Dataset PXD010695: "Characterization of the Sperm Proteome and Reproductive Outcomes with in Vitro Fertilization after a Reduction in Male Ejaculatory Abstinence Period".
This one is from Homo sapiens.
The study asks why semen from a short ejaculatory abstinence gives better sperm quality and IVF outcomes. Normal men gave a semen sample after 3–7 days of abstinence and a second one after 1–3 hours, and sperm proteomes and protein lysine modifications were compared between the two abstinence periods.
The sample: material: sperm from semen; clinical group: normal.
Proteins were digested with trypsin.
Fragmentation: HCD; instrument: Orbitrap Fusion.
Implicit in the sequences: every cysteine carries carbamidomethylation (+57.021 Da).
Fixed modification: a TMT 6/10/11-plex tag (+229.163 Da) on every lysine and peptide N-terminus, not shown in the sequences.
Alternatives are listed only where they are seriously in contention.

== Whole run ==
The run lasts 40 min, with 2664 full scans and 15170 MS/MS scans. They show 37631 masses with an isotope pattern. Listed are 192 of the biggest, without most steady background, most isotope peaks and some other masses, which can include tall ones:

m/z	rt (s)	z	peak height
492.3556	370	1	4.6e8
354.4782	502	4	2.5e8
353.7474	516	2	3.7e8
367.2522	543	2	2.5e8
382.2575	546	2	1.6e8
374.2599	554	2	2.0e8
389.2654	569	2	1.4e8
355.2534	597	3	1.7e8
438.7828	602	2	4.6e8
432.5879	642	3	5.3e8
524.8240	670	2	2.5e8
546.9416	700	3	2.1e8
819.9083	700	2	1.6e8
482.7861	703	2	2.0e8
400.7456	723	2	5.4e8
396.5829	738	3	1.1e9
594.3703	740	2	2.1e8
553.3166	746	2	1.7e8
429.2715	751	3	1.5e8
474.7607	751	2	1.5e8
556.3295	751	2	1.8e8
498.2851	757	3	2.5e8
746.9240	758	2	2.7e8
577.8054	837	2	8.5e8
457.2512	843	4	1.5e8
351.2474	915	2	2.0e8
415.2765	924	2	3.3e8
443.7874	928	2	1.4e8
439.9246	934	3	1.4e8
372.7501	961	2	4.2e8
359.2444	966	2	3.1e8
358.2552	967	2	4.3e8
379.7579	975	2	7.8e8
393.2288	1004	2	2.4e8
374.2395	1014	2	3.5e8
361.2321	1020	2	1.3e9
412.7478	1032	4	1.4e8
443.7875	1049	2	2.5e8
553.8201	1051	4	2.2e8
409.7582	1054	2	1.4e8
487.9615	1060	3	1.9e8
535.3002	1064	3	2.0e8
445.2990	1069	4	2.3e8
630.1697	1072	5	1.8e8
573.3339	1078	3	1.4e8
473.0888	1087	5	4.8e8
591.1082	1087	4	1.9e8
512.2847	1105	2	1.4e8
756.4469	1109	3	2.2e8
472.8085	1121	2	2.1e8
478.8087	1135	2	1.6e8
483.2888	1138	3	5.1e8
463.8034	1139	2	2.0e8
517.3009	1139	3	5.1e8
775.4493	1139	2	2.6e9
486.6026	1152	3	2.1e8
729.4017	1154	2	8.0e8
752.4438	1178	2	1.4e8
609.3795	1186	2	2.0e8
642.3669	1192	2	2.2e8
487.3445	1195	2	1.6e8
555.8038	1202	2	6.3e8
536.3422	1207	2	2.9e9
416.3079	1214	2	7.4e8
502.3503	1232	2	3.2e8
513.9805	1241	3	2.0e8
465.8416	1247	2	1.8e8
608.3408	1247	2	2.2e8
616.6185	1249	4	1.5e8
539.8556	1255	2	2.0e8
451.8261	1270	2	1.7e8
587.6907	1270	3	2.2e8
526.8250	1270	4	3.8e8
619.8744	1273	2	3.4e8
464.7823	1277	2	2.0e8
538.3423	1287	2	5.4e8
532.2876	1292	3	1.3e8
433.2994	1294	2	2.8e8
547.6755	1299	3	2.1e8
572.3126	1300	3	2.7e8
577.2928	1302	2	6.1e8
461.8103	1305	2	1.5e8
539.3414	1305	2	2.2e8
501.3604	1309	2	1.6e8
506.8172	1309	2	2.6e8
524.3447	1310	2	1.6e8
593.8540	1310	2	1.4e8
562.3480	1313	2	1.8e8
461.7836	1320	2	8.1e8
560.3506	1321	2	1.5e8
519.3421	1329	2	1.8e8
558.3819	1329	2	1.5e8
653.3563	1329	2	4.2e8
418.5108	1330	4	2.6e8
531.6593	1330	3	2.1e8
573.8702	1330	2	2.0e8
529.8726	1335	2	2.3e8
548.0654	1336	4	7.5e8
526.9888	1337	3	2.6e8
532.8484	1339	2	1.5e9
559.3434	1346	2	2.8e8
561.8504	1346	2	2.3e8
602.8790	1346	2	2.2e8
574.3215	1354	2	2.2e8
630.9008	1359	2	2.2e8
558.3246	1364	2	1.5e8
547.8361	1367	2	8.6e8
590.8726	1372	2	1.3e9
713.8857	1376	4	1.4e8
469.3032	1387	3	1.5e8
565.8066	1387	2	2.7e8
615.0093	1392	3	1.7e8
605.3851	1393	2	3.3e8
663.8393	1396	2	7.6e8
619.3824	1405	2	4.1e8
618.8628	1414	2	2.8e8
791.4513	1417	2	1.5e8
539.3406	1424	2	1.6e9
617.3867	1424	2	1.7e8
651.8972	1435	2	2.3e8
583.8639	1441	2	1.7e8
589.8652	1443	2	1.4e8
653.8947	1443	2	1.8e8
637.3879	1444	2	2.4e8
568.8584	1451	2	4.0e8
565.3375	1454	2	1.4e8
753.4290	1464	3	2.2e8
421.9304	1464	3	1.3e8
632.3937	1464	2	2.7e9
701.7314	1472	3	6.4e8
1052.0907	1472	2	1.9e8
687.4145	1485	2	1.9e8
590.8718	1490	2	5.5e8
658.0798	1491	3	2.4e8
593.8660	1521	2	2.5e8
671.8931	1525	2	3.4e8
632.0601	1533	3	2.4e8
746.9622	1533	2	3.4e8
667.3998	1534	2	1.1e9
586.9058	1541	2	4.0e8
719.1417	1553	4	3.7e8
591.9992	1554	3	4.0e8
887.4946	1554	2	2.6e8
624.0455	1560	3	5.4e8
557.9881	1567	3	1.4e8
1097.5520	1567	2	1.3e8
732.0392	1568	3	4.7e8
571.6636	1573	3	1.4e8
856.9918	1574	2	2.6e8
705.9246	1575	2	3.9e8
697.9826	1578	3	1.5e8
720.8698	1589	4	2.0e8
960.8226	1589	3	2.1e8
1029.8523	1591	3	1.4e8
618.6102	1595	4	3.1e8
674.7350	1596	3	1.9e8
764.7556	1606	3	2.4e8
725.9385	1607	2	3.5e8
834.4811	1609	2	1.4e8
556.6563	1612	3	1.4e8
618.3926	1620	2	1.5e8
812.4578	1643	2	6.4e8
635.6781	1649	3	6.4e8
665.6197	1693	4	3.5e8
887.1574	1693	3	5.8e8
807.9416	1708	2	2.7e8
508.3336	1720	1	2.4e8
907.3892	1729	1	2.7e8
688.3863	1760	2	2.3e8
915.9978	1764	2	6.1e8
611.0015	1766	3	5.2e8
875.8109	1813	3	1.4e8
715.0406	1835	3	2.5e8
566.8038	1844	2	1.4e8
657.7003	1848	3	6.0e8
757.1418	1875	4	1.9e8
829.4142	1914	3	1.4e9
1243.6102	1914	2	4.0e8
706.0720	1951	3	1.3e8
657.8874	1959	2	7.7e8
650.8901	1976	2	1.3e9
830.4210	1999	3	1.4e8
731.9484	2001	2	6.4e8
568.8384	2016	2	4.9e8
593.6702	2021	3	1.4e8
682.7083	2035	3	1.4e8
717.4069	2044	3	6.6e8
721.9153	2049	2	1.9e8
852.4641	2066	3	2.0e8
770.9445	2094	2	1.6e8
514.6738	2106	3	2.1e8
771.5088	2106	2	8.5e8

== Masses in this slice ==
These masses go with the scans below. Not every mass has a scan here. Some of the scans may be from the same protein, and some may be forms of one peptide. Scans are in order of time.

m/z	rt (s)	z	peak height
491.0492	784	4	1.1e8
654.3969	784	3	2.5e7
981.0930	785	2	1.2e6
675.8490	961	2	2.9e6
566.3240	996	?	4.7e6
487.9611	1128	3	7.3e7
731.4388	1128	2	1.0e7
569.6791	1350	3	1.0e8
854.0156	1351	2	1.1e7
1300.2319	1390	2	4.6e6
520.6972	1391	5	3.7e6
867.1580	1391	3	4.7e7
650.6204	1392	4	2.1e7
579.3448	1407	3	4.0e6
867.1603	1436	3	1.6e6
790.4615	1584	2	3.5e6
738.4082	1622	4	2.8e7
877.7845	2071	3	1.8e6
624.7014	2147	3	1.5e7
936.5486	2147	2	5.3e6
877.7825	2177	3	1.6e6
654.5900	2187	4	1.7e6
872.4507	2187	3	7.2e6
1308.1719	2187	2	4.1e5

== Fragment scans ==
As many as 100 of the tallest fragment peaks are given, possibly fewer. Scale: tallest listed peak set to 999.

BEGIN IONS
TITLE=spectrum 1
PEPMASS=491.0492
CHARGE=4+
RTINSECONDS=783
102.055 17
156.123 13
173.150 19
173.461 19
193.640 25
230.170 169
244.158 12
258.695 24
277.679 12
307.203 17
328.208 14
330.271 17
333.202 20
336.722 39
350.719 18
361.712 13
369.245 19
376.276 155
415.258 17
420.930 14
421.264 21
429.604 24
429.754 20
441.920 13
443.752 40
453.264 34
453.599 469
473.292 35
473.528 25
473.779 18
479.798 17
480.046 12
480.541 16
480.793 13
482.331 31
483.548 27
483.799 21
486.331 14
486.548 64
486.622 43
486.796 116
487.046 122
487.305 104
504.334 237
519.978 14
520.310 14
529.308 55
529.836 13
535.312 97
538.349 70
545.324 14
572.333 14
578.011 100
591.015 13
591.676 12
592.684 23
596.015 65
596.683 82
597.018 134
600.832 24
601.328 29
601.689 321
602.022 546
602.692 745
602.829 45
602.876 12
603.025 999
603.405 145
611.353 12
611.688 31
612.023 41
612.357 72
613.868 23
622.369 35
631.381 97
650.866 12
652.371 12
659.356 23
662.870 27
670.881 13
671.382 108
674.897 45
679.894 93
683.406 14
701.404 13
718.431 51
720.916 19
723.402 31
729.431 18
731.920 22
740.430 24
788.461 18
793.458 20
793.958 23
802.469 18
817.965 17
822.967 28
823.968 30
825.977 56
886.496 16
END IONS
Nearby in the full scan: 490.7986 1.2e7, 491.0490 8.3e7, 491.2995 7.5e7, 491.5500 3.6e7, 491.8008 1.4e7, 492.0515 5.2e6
Proposed peptide: RLNSGEKDVQK
Probability: 99%
Source protein: Semenogelin-2 (SEMG2, Q02383)
Assigned peaks: y1 at 376.28, y2 at 504.33, y3 at 603.41, y4 at 718.43, y5(2+) at 538.35, y7(2+) at 631.38, y8(2+) at 674.90, y9(2+) at 731.92, y10(2+) at 788.46, b1(2+) at 193.64, b3(2+) at 307.20, b4(2+) at 350.72, b6 at 886.50, b6(2+) at 443.75, b7(3+) at 415.26, b8(2+) at 679.89, b8(3+) at 453.60, b9(2+) at 729.43, b9(3+) at 486.62, b10(2+) at 793.46, b10(3+) at 529.31, y2-NH3 at 487.31, y2-NH3(2+) at 244.16, y4-NH3 at 701.40, y5-NH3(2+) at 529.84, y9-NH3(2+) at 723.40, b2-NH3 at 482.33, b4-NH3 at 683.41, b5-NH3 at 740.43, b7-NH3(2+) at 613.87, b8-NH3(2+) at 671.38, b9-NH3(2+) at 720.92, prec-H2O(4+) at 486.55, prec-NH3(4+) at 486.80, internal GEKD at 659.36, imm E at 102.06, tag ion at 230.17, prec-NH3(4+) iso1 at 487.05, b10(2+) iso1 at 793.96

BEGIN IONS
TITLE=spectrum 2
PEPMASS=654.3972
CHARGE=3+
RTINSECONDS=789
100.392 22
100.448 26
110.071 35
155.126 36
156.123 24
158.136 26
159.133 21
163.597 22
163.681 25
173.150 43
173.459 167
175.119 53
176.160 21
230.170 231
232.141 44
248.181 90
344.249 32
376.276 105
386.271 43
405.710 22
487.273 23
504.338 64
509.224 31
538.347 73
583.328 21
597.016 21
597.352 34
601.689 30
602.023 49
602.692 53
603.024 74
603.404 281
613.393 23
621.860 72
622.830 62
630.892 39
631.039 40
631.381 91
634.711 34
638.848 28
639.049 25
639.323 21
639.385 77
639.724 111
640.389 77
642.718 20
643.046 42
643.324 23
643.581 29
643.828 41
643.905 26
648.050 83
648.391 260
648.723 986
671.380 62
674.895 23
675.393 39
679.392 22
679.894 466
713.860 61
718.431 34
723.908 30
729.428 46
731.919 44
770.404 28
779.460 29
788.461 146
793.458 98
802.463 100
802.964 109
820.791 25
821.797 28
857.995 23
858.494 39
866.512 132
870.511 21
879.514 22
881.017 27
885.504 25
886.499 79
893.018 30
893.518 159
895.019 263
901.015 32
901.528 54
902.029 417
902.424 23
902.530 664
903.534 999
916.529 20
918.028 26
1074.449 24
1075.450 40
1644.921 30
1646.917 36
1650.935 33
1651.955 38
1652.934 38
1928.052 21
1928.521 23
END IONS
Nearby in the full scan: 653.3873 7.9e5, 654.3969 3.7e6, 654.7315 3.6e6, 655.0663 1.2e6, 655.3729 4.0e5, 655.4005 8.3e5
Same neutral mass as scan 1, in a different charge state and at about the same time. The peaks in common include scan 1's y2, y3, y4, y5(2+), y7(2+), y8(2+), y9(2+) and y10(2+).
Proposed peptide: RLNSGEKDVQK
Probability: 99%
Source protein: Semenogelin-2 (SEMG2, Q02383)
Assigned peaks: y1 at 376.28, y2 at 504.34, y3 at 603.40, y4 at 718.43, y5(2+) at 538.35, y7(2+) at 631.38, y8(2+) at 674.90, y9(2+) at 731.92, y10(2+) at 788.46, b1 at 386.27, b3 at 613.39, b6 at 886.50, b8(2+) at 679.89, b9(2+) at 729.43, b10(2+) at 793.46, y10-H2O(2+) at 779.46, b8-NH3(2+) at 671.38, prec-H2O(3+) at 648.39, prec-NH3(3+) at 648.72, tag ion at 230.17

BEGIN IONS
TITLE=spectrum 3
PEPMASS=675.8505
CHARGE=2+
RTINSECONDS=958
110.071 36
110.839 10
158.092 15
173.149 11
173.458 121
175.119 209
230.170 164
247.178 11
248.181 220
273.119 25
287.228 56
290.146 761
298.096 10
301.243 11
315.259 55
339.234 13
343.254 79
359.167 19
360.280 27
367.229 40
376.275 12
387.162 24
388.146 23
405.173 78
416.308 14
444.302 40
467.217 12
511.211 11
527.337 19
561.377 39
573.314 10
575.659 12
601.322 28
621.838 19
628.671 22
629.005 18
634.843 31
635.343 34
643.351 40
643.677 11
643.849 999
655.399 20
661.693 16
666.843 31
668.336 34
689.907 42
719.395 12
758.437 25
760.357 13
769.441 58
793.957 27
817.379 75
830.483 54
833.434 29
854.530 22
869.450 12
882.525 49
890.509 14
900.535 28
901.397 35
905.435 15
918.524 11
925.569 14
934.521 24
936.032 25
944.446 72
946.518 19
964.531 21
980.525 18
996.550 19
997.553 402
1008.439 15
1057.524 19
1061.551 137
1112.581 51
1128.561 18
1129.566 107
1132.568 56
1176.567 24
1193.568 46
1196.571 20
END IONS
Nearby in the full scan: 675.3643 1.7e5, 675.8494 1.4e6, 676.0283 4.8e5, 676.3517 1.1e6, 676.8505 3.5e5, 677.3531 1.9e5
Proposed peptide: ITM(+15.99)QNLN(+0.98)DR
Probability: 50%
Other candidates: LTM(+15.99)QNLN(+0.98)DR [50%]
Source protein: Keratin, type I cytoskeletal 13 (KRT13, P13646) (or a close relative), a common contaminant
Assigned peaks, taking the likeliest candidate: y1 at 175.12, y2 at 290.15, y3 at 405.17, y6 at 760.36, y8 at 1008.44, b1 at 343.25, b2 at 444.30, b4 at 719.40, b5 at 833.43, b6 at 946.52, b7 at 1061.55, b8 at 1176.57, y1-NH3 at 158.09, y2-NH3 at 273.12, y3-H2O at 387.16, y3-NH3 at 388.15, y8-CH4SO at 944.45, b3-CH4SO at 527.34, b4-CH4SO at 655.40, b5-CH4SO at 769.44, b6-CH4SO at 882.53, b7-CH4SO at 997.55, b8-CH4SO at 1112.58, a1 at 315.26, a2 at 416.31, a6 at 918.52, prec-CH4SO(2+) at 643.85, prec-H2O(2+) at 666.84, tag ion at 230.17

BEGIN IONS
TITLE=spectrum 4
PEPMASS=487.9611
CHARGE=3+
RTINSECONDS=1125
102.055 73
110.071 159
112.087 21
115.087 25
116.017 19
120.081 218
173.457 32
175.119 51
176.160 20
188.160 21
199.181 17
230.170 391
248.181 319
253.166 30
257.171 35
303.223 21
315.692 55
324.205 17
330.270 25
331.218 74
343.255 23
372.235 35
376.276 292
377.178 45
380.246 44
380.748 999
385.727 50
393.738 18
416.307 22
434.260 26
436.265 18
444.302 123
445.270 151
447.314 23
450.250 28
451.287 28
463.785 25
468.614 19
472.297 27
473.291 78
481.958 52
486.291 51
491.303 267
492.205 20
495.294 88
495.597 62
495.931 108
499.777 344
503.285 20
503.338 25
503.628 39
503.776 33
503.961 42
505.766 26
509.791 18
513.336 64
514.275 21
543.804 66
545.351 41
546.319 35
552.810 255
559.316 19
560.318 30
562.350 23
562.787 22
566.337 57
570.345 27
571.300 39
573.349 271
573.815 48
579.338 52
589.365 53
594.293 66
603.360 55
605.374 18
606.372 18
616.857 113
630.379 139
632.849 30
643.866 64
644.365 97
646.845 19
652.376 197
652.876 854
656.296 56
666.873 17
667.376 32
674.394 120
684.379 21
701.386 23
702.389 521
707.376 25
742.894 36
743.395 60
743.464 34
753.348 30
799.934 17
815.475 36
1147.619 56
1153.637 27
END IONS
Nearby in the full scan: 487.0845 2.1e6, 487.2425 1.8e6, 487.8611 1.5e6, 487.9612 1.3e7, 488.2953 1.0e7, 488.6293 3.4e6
Proposed peptide: TIEELRDK
Probability: 99%
Source protein: Keratin, type I cytoskeletal 13 (KRT13, P13646) (or a close relative), a common contaminant
Assigned peaks: y1 at 376.28, y2 at 491.30, y3(2+) at 324.21, y4(2+) at 380.75, y5(2+) at 445.27, y6(2+) at 509.79, y7(2+) at 566.34, b1 at 331.22, b2 at 444.30, b3 at 573.35, b4 at 702.39, b5 at 815.48, b6(2+) at 486.29, b7(2+) at 543.80, y2-H2O at 473.29, y3-NH3 at 630.38, y3-NH3(2+) at 315.69, y4-NH3 at 743.46, y4-NH3(2+) at 372.24, y5-H2O(2+) at 436.27, b4-H2O at 684.38, a1 at 303.22, a2 at 416.31, a3 at 545.35, a4 at 674.39, prec-H2O(3+) at 481.96, imm E at 102.06, imm R-NH3 at 112.09, tag ion at 230.17
Apparently also in the isolation window: GFCLPPHCSR (3+, m/z 487.24): y1 at 175.12, b2 at 434.26, b3 at 594.29, y5 at 656.30, b4 at 707.38, y6 at 753.35

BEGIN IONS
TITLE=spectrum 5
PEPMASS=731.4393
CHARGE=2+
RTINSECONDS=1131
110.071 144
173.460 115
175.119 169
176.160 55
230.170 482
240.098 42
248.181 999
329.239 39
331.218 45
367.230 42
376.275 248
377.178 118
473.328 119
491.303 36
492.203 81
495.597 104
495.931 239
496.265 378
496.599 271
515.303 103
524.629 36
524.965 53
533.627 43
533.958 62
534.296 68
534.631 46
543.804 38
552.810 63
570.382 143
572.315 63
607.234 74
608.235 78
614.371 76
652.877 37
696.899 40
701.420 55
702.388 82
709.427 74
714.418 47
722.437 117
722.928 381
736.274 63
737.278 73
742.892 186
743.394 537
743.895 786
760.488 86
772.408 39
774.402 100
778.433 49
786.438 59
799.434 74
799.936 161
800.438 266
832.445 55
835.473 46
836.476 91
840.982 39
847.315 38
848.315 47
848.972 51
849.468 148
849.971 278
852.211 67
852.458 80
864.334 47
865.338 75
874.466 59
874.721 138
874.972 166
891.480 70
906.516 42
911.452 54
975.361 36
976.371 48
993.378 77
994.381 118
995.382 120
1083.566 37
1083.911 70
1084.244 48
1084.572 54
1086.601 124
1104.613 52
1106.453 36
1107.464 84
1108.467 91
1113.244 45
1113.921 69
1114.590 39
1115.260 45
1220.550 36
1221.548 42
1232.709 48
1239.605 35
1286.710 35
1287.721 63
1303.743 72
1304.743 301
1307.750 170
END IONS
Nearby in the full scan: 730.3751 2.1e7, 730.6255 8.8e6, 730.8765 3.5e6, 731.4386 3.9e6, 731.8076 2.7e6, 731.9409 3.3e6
The same neutral mass as scan 4, in a different charge state and at about the same time. Recurring here: scan 4's b1, b4, b7(2+), y1 and y2.
Proposed peptide: TIEELRDK
Probability: 90%
Source protein: Keratin, type I cytoskeletal 13 (KRT13, P13646) (or a close relative), a common contaminant
Assigned peaks: y1 at 376.28, y2 at 491.30, y4 at 760.49, b1 at 331.22, b4 at 702.39, b7 at 1086.60, b7(2+) at 543.80, prec-H2O(2+) at 722.44, prec-NH3(2+) at 722.93, tag ion at 230.17

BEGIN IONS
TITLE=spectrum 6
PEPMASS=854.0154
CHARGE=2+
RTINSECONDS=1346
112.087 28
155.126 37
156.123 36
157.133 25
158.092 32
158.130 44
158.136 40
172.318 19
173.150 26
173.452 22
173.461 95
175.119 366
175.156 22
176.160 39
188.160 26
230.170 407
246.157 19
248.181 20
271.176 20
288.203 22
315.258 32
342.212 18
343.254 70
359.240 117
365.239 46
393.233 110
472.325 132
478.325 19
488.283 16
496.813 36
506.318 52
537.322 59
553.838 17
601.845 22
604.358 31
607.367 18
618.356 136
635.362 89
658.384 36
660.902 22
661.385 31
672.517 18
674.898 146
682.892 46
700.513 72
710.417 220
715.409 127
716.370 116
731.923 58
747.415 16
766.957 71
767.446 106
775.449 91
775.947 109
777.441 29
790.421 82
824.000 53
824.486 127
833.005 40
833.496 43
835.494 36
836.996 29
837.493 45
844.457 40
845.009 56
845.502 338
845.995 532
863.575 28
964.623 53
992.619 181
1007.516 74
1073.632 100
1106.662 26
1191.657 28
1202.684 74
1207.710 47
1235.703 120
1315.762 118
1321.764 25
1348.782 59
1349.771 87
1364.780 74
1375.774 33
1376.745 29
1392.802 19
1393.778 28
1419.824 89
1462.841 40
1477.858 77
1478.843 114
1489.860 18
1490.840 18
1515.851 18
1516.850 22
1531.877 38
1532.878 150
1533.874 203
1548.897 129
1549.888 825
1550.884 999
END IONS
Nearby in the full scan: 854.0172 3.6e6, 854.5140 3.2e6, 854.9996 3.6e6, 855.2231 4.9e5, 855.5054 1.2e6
Proposed peptide: LKYENELALR
Probability: 99%
Source protein: Keratin, type I cytoskeletal 13 (KRT13, P13646) (or a close relative), a common contaminant
Assigned peaks: y1 at 175.12, y2 at 288.20, y3 at 359.24, y4 at 472.33, y6 at 715.41, y7 at 844.46, y8 at 1007.52, y9 at 1364.78, y9(2+) at 682.89, b1 at 343.25, b2 at 700.51, b3 at 863.58, b4 at 992.62, b5 at 1106.66, b5(2+) at 553.84, b6 at 1235.70, b6(2+) at 618.36, b7 at 1348.78, b7(2+) at 674.90, b8 at 1419.82, b8(2+) at 710.42, b9(2+) at 766.96, y1-NH3 at 158.09, y2-NH3 at 271.18, y3-NH3 at 342.21, a1 at 315.26, a2 at 672.52, a4 at 964.62, a6 at 1207.71, prec-H2O(2+) at 845.01, prec-NH3(2+) at 845.50, imm R-NH3 at 112.09, tag ion at 230.17

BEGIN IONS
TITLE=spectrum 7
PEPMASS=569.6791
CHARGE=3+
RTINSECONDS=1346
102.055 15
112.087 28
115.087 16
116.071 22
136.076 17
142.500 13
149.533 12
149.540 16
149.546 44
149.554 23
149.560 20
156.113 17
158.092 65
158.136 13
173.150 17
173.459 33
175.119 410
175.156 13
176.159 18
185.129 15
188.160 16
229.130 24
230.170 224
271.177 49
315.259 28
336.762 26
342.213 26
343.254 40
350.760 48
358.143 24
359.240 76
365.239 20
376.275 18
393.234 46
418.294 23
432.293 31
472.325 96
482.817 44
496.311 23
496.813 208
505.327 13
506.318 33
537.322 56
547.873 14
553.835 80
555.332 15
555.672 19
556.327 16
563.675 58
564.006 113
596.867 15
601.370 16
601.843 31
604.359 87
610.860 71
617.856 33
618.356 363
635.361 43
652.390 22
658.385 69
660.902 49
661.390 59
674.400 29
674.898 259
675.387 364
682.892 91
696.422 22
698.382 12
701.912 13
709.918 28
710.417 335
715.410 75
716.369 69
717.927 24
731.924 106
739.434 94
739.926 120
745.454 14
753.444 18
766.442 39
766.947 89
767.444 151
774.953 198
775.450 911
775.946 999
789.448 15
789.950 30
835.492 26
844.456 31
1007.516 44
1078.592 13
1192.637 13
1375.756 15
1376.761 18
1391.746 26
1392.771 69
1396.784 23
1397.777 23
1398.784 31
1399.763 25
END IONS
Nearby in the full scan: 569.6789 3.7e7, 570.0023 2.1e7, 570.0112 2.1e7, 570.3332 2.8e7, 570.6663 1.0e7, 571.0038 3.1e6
The same neutral mass as scan 6, at another charge and at about the same time. The peaks in common include that scan's b8(2+), y1, y3, y4, y6, y7, y8 and y9(2+).
Proposed peptide: LKYENELALR
Probability: 99%
Source protein: Keratin, type I cytoskeletal 13 (KRT13, P13646) (or a close relative), a common contaminant
Assigned peaks: y1 at 175.12, y3 at 359.24, y4 at 472.33, y5 at 601.37, y6 at 715.41, y7 at 844.46, y8 at 1007.52, y9(2+) at 682.89, b1 at 343.25, b2(2+) at 350.76, b3(2+) at 432.29, b4(2+) at 496.81, b5(2+) at 553.84, b6(2+) at 618.36, b7(2+) at 674.90, b8(2+) at 710.42, y1-NH3 at 158.09, y2-NH3 at 271.18, y3-NH3 at 342.21, y6-NH3 at 698.38, a1 at 315.26, prec-H2O(3+) at 563.68, prec-NH3(3+) at 564.01, imm E at 102.06, imm R-NH3 at 112.09, imm Y at 136.08, tag ion at 230.17

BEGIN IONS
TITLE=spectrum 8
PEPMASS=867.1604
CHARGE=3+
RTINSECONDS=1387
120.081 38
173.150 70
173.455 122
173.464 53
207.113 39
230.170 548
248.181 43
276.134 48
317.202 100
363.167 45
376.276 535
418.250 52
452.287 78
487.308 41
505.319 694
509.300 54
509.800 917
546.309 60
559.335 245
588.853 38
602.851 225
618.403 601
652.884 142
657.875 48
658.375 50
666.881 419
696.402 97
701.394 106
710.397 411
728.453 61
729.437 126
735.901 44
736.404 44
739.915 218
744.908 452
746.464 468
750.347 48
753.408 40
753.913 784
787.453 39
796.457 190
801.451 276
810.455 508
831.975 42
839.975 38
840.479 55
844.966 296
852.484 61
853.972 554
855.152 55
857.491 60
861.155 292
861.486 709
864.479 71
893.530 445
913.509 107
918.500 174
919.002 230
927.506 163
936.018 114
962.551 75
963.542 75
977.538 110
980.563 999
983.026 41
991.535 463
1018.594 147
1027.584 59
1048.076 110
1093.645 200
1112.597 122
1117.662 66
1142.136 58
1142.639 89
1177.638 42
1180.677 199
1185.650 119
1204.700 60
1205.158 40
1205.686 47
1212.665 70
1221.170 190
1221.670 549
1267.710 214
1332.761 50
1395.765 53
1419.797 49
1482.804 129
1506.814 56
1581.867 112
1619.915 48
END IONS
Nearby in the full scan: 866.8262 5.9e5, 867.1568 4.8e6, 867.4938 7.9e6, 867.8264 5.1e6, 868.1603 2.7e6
Proposed peptide: STQKDVSQSSISFQIEK
Probability: 99%
Source protein: Semenogelin-2 (SEMG2, Q02383)
Assigned peaks: y1 at 376.28, y2 at 505.32, y3 at 618.40, y4 at 746.46, y5 at 893.53, y6 at 980.56, y7 at 1093.65, y8 at 1180.68, y9 at 1267.71, y10 at 1395.77, y11 at 1482.80, y12 at 1581.87, y14(2+) at 1027.58, y16(2+) at 1142.14, b1 at 317.20, b2 at 418.25, b3 at 546.31, b4(2+) at 452.29, b5 at 1018.59, b5(2+) at 509.80, b6 at 1117.66, b6(2+) at 559.34, b7 at 1204.70, b7(2+) at 602.85, b8 at 1332.76, b8(2+) at 666.88, b9 at 1419.80, b9(2+) at 710.40, b10 at 1506.81, b10(2+) at 753.91, b11 at 1619.92, b11(2+) at 810.46, b12(2+) at 853.97, b13(2+) at 927.51, b14(2+) at 991.54, b15(2+) at 1048.08, b16(2+) at 1112.60, y2-H2O at 487.31, y4-H2O at 728.45, y4-NH3 at 729.44, y6-H2O at 962.55, y6-NH3 at 963.54, b8-H2O(2+) at 657.88, b9-H2O(2+) at 701.39, b10-H2O(2+) at 744.91, b11-H2O(2+) at 801.45, b12-H2O(2+) at 844.97, b13-H2O(2+) at 918.50, b14-NH3(2+) at 983.03, prec-H2O(3+) at 861.16, prec-NH3(3+) at 861.49, internal FQ at 276.13, internal SFQ at 363.17, imm F at 120.08, tag ion at 230.17, b8-H2O(2+) iso1 at 658.38, b13-H2O(2+) iso1 at 919.00, y16(2+) iso1 at 1142.64

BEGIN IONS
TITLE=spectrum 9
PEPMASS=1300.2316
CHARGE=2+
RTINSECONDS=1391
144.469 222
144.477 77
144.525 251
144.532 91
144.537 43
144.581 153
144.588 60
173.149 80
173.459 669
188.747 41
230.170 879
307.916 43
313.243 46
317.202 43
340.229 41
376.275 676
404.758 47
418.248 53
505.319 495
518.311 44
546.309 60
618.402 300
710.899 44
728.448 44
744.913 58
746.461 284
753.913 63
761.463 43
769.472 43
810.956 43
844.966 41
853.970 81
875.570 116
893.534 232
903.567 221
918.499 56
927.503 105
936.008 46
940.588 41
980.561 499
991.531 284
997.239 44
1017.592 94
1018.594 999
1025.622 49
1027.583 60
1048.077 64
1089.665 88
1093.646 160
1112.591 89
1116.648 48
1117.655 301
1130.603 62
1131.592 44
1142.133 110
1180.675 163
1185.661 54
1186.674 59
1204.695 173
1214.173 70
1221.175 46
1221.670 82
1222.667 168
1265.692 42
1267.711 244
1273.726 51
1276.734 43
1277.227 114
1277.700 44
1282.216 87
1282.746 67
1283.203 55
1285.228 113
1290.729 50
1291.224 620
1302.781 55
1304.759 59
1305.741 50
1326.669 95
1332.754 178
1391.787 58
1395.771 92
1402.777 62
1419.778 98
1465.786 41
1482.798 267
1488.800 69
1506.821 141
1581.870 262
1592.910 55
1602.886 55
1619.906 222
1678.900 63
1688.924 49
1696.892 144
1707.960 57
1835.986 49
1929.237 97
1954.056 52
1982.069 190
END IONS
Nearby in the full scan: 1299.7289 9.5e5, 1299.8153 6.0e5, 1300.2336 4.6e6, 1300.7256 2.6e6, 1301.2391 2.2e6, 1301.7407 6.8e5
The same neutral mass as scan 8, at another charge and at about the same time. Recurring here: scan 8's y7, y8, y9, y10, y11, y12, y14(2+) and y16(2+).
Proposed peptide: STQKDVSQSSISFQIEK
Probability: 99%
Source protein: Semenogelin-2 (SEMG2, Q02383)
Assigned peaks: y1 at 376.28, y2 at 505.32, y3 at 618.40, y4 at 746.46, y5 at 893.53, y6 at 980.56, y7 at 1093.65, y8 at 1180.68, y9 at 1267.71, y10 at 1395.77, y11 at 1482.80, y12 at 1581.87, y13 at 1696.89, y14(2+) at 1027.58, y16(2+) at 1142.13, b1 at 317.20, b2 at 418.25, b3 at 546.31, b4 at 903.57, b5 at 1018.59, b6 at 1117.66, b7 at 1204.70, b8 at 1332.75, b9 at 1419.78, b10 at 1506.82, b10(2+) at 753.91, b11 at 1619.91, b12(2+) at 853.97, b13(2+) at 927.50, b14 at 1982.07, b14(2+) at 991.53, b15(2+) at 1048.08, b16(2+) at 1112.59, y4-H2O at 728.45, y11-NH3 at 1465.79, y13-H2O at 1678.90, b7-H2O at 1186.67, b10-H2O at 1488.80, b10-H2O(2+) at 744.91, b11-NH3 at 1602.89, b12-H2O at 1688.92, b12-H2O(2+) at 844.97, b13-H2O at 1835.99, b13-H2O(2+) at 918.50, a3 at 518.31, a4 at 875.57, a6 at 1089.67, a8 at 1304.76, a9 at 1391.79, a14 at 1954.06, prec-H2O(2+) at 1291.22, tag ion at 230.17

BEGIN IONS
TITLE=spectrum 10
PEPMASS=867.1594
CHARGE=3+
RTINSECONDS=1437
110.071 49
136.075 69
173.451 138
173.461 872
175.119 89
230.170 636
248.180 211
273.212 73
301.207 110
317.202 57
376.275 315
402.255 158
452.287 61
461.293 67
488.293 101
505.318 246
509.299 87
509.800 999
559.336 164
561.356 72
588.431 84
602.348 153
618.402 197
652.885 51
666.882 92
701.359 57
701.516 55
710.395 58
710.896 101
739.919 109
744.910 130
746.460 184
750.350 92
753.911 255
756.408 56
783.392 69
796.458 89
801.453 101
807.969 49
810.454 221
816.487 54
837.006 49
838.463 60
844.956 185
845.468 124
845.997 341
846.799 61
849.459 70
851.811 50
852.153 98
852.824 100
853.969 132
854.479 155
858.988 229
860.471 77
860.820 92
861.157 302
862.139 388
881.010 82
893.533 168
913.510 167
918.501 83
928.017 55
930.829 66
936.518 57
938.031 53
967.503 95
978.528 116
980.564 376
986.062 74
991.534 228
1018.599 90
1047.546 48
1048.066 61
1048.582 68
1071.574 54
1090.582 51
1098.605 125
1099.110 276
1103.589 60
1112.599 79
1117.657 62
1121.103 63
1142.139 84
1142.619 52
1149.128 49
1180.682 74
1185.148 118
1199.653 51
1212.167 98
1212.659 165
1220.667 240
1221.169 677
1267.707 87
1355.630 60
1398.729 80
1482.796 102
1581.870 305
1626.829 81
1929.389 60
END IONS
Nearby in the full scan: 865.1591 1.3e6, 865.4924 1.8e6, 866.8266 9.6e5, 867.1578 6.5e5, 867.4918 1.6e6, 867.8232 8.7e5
Same precursor as scan 8. Recurring here: that scan's y4, y5, y6, y8, y9, y11, y12 and y16(2+).
Proposed peptide: STQKDVSQSSISFQIEK
Probability: 99%
Source protein: Semenogelin-2 (SEMG2, Q02383)
Assigned peaks: y1 at 376.28, y2 at 505.32, y3 at 618.40, y4 at 746.46, y5 at 893.53, y6 at 980.56, y8 at 1180.68, y9 at 1267.71, y11 at 1482.80, y12 at 1581.87, y16(2+) at 1142.14, b1 at 317.20, b4(2+) at 452.29, b5 at 1018.60, b5(2+) at 509.80, b6 at 1117.66, b6(2+) at 559.34, b8(2+) at 666.88, b9(2+) at 710.40, b10(2+) at 753.91, b11(2+) at 810.45, b12(2+) at 853.97, b14(2+) at 991.53, b15(2+) at 1048.07, b16(2+) at 1112.60, y2-NH3 at 488.29, b10-H2O(2+) at 744.91, b11-H2O(2+) at 801.45, b13-H2O(2+) at 918.50, b16-H2O(2+) at 1103.59, prec-H2O(3+) at 861.16, tag ion at 230.17, b12(2+) iso1 at 854.48

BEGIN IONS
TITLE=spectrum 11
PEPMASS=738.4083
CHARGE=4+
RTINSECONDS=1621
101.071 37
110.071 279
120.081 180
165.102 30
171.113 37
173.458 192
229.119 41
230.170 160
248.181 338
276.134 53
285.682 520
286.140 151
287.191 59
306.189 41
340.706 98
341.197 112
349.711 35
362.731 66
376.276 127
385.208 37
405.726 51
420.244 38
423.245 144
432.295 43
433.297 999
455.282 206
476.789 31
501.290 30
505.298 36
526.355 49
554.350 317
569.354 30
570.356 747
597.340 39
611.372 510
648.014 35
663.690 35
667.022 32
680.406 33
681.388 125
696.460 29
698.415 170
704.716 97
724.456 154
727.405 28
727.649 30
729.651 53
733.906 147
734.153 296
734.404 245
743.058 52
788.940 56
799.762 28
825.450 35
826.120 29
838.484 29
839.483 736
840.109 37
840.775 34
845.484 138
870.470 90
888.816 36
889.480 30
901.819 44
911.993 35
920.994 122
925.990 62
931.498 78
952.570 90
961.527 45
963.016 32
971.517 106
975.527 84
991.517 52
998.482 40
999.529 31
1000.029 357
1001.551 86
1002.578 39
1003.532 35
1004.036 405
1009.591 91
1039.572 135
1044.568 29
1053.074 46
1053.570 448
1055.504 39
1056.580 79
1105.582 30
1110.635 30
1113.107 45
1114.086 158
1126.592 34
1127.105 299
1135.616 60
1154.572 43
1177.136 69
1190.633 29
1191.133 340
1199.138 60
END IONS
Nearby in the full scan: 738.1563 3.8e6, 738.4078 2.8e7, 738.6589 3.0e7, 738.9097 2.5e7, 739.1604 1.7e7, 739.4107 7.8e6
Proposed peptide: no confident match

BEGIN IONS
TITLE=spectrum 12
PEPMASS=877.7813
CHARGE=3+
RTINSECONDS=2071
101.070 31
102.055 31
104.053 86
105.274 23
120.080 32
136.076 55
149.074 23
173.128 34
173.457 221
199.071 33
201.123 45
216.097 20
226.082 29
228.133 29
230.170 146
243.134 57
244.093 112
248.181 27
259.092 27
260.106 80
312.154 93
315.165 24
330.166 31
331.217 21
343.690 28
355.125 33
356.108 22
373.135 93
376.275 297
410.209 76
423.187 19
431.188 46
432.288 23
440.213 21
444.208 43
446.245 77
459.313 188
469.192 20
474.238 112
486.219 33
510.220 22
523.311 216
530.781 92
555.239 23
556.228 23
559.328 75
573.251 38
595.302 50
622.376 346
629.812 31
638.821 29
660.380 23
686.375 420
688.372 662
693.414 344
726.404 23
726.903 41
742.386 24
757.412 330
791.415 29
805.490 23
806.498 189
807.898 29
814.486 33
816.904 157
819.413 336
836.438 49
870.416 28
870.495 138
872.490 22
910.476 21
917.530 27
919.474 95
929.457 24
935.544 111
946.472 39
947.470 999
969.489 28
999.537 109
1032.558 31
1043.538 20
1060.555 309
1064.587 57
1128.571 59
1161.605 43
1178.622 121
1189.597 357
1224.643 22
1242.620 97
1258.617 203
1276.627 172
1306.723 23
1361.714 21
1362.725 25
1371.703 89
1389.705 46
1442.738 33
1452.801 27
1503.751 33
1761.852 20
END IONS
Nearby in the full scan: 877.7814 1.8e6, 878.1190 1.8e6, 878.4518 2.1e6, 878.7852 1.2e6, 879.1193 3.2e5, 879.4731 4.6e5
Proposed peptide: TDLEMQIESLNEELAYM(+15.99)K
Probability: 99%
Source protein: Keratin, type I cytoskeletal 13 (KRT13, P13646) (or a close relative), a common contaminant
Assigned peaks: y1 at 376.28, y2 at 523.31, y3 at 686.38, y3(2+) at 343.69, y4 at 757.41, y5 at 870.50, y6 at 999.54, y7 at 1128.57, y8 at 1242.62, y10 at 1442.74, b1 at 331.22, b2 at 446.25, b3 at 559.33, b4 at 688.37, b5 at 819.41, b6 at 947.47, b7 at 1060.56, b8 at 1189.60, b9 at 1276.63, b10 at 1389.71, b11 at 1503.75, b13 at 1761.85, y2-CH4SO at 459.31, y3-CH4SO at 622.38, y4-CH4SO at 693.41, y5-CH4SO at 806.50, y6-CH4SO at 935.54, y7-CH4SO at 1064.59, y8-CH4SO at 1178.62, b6-H2O at 929.46, b9-H2O at 1258.62, b10-H2O at 1371.70, a4 at 660.38, a5 at 791.42, a6 at 919.47, a7 at 1032.56, a8 at 1161.61, a10 at 1361.71, internal SL-CO at 173.13, internal SL at 201.12, internal NE-CO at 216.10, internal NE-H2O at 226.08, internal LN at 228.13, internal LE at 243.13, internal NE at 244.09, internal EE at 259.09, internal MQ at 260.11, internal IES-H2O at 312.15, internal SLN at 315.17, internal IES at 330.17, internal NEE-H2O at 355.13, internal NEE at 373.14, internal ESLN at 444.21, internal LNEE at 486.22, imm Q at 101.07, imm E at 102.06, imm M at 104.05, imm Y at 136.08, tag ion at 230.17, a10 iso1 at 1362.73

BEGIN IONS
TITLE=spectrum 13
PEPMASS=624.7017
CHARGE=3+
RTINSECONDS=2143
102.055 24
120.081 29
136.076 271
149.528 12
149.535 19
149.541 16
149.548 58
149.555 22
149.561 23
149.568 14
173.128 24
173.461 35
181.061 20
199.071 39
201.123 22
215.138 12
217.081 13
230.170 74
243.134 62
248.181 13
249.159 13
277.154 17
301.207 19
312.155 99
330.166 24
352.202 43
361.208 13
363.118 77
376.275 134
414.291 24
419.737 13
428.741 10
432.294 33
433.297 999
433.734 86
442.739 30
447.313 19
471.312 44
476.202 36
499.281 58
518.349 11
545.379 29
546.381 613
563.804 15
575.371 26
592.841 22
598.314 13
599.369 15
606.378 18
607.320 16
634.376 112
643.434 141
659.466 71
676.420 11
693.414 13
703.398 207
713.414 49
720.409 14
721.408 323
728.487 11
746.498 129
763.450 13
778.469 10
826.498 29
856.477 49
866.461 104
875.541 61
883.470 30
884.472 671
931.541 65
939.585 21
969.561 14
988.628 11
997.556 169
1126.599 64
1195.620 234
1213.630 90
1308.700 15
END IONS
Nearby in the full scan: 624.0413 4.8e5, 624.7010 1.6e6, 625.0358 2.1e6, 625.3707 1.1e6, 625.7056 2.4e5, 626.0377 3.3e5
Proposed peptide: ALGYSYLESLLGK
Probability: 99%
Source protein: Ubiquitin thioesterase OTUB2 (OTUB2, Q96DC9)
Assigned peaks: y1 at 376.28, y2 at 433.30, y3 at 546.38, y4 at 659.47, y5 at 746.50, y6 at 875.54, y7 at 988.63, b1 at 301.21, b2 at 414.29, b3 at 471.31, b4 at 634.38, b5 at 721.41, b6 at 884.47, b7 at 997.56, b8 at 1126.60, b9 at 1213.63, y5-H2O at 728.49, b5-H2O at 703.40, b6-H2O at 866.46, b9-H2O at 1195.62, b10-H2O at 1308.70, a4 at 606.38, a5 at 693.41, a6 at 856.48, a7 at 969.56, internal SL-CO at 173.13, internal ES-H2O at 199.07, internal SL at 201.12, internal LE-CO at 215.14, internal ES at 217.08, internal LE at 243.13, internal YL-CO at 249.16, internal YL at 277.15, internal LES-H2O at 312.16, internal LES at 330.17, imm E at 102.06, imm Y at 136.08, tag ion at 230.17
Apparently also in the isolation window: GALQNIIPASTGAAK (3+, m/z 624.04): y2 at 447.31, y3 at 518.35, y4 at 575.37, b4 at 599.37, y5 at 676.42, b5 at 713.41, y6 at 763.45, b6 at 826.50, y8 at 931.54, b7 at 939.59

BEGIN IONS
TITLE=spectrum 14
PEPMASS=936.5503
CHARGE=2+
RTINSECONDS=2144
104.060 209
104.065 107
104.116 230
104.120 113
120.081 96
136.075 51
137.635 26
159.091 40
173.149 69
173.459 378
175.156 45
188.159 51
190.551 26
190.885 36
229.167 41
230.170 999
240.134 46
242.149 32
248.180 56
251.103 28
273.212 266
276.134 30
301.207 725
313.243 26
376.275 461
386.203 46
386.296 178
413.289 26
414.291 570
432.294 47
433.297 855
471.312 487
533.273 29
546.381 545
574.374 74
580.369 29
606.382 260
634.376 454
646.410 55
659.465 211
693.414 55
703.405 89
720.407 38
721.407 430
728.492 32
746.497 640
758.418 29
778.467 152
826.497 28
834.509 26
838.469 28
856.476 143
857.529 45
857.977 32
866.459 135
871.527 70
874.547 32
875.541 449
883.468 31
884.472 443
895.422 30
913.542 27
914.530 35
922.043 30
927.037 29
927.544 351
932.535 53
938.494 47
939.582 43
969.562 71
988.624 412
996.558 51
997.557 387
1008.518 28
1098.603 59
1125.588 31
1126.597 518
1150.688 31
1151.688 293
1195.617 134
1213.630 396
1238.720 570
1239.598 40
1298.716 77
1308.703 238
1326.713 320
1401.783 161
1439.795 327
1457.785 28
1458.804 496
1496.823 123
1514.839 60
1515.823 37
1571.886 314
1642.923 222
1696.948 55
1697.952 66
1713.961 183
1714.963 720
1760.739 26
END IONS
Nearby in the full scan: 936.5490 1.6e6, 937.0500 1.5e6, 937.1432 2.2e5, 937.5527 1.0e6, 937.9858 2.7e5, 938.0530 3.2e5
Same neutral mass as scan 13, at another charge and at about the same time. Shared peaks include scan 13's b9, y1, y2, y3, y4, y5, y6 and y7.
Proposed peptide: ALGYSYLESLLGK
Probability: 99%
Source protein: Ubiquitin thioesterase OTUB2 (OTUB2, Q96DC9)
Assigned peaks: y1 at 376.28, y2 at 433.30, y3 at 546.38, y4 at 659.47, y5 at 746.50, y6 at 875.54, y7 at 988.62, y8 at 1151.69, y9 at 1238.72, y10 at 1401.78, y11 at 1458.80, y12 at 1571.89, b1 at 301.21, b2 at 414.29, b3 at 471.31, b4 at 634.38, b5 at 721.41, b6 at 884.47, b7 at 997.56, b8 at 1126.60, b9 at 1213.63, b10 at 1326.71, b11 at 1439.80, b12 at 1496.82, y5-H2O at 728.49, y6-H2O at 857.53, b6-H2O at 866.46, b9-H2O at 1195.62, b10-H2O at 1308.70, a1 at 273.21, a2 at 386.30, a4 at 606.38, a5 at 693.41, a6 at 856.48, a7 at 969.56, a8 at 1098.60, a10 at 1298.72, prec-H2O(2+) at 927.54, internal YS at 251.10, imm Y at 136.08, tag ion at 230.17

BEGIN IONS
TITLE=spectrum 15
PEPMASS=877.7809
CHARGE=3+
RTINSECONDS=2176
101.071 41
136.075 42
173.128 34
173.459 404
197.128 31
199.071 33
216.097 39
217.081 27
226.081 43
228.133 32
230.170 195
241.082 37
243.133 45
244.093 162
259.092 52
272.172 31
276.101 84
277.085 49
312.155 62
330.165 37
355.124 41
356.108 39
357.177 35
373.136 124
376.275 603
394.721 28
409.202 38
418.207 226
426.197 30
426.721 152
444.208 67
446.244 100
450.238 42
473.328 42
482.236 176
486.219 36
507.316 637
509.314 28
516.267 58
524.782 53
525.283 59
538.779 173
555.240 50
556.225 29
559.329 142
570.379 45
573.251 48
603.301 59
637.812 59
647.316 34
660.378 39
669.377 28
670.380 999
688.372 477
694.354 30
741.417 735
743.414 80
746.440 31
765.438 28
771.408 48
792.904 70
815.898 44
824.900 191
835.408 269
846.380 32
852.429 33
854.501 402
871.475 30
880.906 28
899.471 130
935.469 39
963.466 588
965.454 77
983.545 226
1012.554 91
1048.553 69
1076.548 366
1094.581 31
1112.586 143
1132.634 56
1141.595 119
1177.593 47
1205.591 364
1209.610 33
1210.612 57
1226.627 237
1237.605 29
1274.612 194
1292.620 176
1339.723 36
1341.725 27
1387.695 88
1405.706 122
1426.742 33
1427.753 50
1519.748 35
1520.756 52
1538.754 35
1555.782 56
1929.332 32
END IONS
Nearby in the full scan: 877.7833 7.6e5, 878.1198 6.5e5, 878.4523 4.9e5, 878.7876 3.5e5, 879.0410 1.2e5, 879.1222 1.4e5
Same precursor as scan 12, but 2 min later. A modification may sit on another residue here, which would move the fragments between the two sites. Recurring here: that scan's b2, b3, b4 and y1.
Proposed peptide: TDLEM(+15.99)QIESLNEELAYMK
Probability: 99%
Source protein: Keratin, type I cytoskeletal 13 (KRT13, P13646) (or a close relative), a common contaminant
Assigned peaks: y1 at 376.28, y2 at 507.32, y3 at 670.38, y4 at 741.42, y5 at 854.50, y6 at 983.55, y7 at 1112.59, y8 at 1226.63, y9 at 1339.72, y10 at 1426.74, y11 at 1555.78, b2 at 446.24, b3 at 559.33, b4 at 688.37, b5 at 835.41, b6 at 963.47, b7 at 1076.55, b8 at 1205.59, b9 at 1292.62, b10 at 1405.71, b11 at 1519.75, y7-H2O at 1094.58, y8-NH3 at 1209.61, y11-NH3 at 1538.75, b5-CH4SO at 771.41, b6-CH4SO at 899.47, b7-CH4SO at 1012.55, b8-CH4SO at 1141.60, b9-H2O at 1274.61, b10-H2O at 1387.70, a4 at 660.38, a6 at 935.47, a7 at 1048.55, a8 at 1177.59, internal ES-H2O at 199.07, internal NE-CO at 216.10, internal ES at 217.08, internal NE-H2O at 226.08, internal LN at 228.13, internal EE-H2O at 241.08, internal LE at 243.13, internal NE at 244.09, internal EE at 259.09, internal M(+15.99)Q at 276.10, internal EM(+15.99) at 277.09, internal IES-H2O at 312.16, internal IES at 330.17, internal NEE-H2O at 355.12, internal LNE at 357.18, internal NEE at 373.14, internal ESLN at 444.21, internal LNEE at 486.22, imm Q at 101.07, imm Y at 136.08, tag ion at 230.17, y10 iso1 at 1427.75, b11 iso1 at 1520.76

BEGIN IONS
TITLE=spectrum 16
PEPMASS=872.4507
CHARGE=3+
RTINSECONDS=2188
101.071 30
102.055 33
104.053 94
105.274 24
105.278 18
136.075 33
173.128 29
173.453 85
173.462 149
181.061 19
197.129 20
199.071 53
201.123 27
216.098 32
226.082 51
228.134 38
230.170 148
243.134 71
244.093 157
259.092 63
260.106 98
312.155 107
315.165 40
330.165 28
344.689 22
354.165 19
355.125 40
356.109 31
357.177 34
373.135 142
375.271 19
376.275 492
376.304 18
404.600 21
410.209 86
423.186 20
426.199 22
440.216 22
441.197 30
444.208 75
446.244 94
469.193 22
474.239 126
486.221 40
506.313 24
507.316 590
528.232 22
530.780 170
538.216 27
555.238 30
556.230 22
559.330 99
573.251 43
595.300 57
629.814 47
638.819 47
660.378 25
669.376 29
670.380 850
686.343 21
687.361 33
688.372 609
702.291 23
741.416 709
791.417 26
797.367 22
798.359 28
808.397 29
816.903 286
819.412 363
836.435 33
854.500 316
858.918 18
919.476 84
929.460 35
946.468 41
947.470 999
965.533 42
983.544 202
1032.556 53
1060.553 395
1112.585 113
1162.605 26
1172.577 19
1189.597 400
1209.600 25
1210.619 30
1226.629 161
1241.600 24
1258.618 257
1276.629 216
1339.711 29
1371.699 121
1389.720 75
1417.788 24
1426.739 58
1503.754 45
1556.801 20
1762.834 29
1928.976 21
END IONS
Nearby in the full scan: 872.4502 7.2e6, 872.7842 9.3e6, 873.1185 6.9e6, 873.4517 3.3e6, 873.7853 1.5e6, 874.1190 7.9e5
Relative to scan 15, this peptide measures about 15.99 Da lighter. The peaks in common include scan 15's y3, y4, y5, y6, y7, y8, y9 and y10. Shifted by that mass: that scan's b5 to 819.41, b6 to 947.47, b7 to 1060.55, b8 to 1189.60, b9 to 1276.63.
Proposed peptide: TDLEMQIESLNEELAYMK
Probability: 99%
Source protein: Keratin, type I cytoskeletal 13 (KRT13, P13646) (or a close relative), a common contaminant
Assigned peaks: y1 at 376.28, y2 at 507.32, y3 at 670.38, y4 at 741.42, y5 at 854.50, y6 at 983.54, y7 at 1112.59, y8 at 1226.63, y9 at 1339.71, y10 at 1426.74, y15(3+) at 686.34, b2 at 446.24, b3 at 559.33, b4 at 688.37, b5 at 819.41, b6 at 947.47, b7 at 1060.55, b8 at 1189.60, b9 at 1276.63, b10 at 1389.72, b11 at 1503.75, y6-H2O at 965.53, y8-NH3 at 1209.60, b6-H2O at 929.46, b8-NH3 at 1172.58, b9-H2O at 1258.62, b10-H2O at 1371.70, a4 at 660.38, a5 at 791.42, a6 at 919.48, a7 at 1032.56, internal SL-CO at 173.13, internal SL at 201.12, internal NE-CO at 216.10, internal NE-H2O at 226.08, internal LN at 228.13, internal LE at 243.13, internal NE at 244.09, internal EE at 259.09, internal MQ at 260.11, internal IES-H2O at 312.16, internal SLN at 315.17, internal IES at 330.17, internal NEE-H2O at 355.13, internal LNE at 357.18, internal NEE at 373.14, internal ESLN at 444.21, internal LNEE at 486.22, imm Q at 101.07, imm E at 102.06, imm M at 104.05, imm Y at 136.08, tag ion at 230.17

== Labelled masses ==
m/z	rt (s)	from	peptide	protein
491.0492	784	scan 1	RLNSGEKDVQK	SEMG2
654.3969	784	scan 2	RLNSGEKDVQK	SEMG2
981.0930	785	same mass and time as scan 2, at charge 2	RLNSGEKDVQK	SEMG2
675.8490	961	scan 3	ITM(+15.99)QNLN(+0.98)DR (I or L uncertain)	KRT13 (or a close relative), a contaminant
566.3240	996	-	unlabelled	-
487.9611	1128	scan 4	TIEELRDK	KRT13 (or a close relative), a contaminant
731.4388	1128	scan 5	TIEELRDK	KRT13 (or a close relative), a contaminant
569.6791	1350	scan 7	LKYENELALR	KRT13 (or a close relative), a contaminant
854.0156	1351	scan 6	LKYENELALR	KRT13 (or a close relative), a contaminant
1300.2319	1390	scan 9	STQKDVSQSSISFQIEK	SEMG2
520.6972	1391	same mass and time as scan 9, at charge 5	STQKDVSQSSISFQIEK	SEMG2
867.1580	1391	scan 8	STQKDVSQSSISFQIEK	SEMG2
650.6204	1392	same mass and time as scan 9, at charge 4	STQKDVSQSSISFQIEK	SEMG2
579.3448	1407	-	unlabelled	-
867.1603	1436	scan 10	STQKDVSQSSISFQIEK	SEMG2
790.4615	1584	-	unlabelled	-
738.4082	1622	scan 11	unlabelled	-
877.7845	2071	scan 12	TDLEMQIESLNEELAYM(+15.99)K	KRT13 (or a close relative), a contaminant
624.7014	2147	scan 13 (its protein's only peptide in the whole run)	ALGYSYLESLLGK	OTUB2 (rests on one peptide)
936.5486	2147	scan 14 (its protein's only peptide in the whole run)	ALGYSYLESLLGK	OTUB2 (rests on one peptide)
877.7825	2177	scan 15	TDLEM(+15.99)QIESLNEELAYMK	KRT13 (or a close relative), a contaminant
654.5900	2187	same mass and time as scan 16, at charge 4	TDLEMQIESLNEELAYMK	KRT13 (or a close relative), a contaminant
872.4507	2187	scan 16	TDLEMQIESLNEELAYMK	KRT13 (or a close relative), a contaminant
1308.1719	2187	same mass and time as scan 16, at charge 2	TDLEMQIESLNEELAYMK	KRT13 (or a close relative), a contaminant

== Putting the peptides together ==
- Scans 1, 2, 8, 9 and 10: 2 peptides of Semenogelin-2 (SEMG2, Q02383). These scans cover residues 417-427 and 484-500 of its 582 residues.
- Scans 3, 4, 5, 6, 7, 12, 15 and 16: 4 peptides of Keratin, type I cytoskeletal 13 (KRT13, P13646), a common contaminant. These scans cover residues 106-114, 158-165, 192-201 and 223-240 of its 458 residues. Each could also come from a close relative.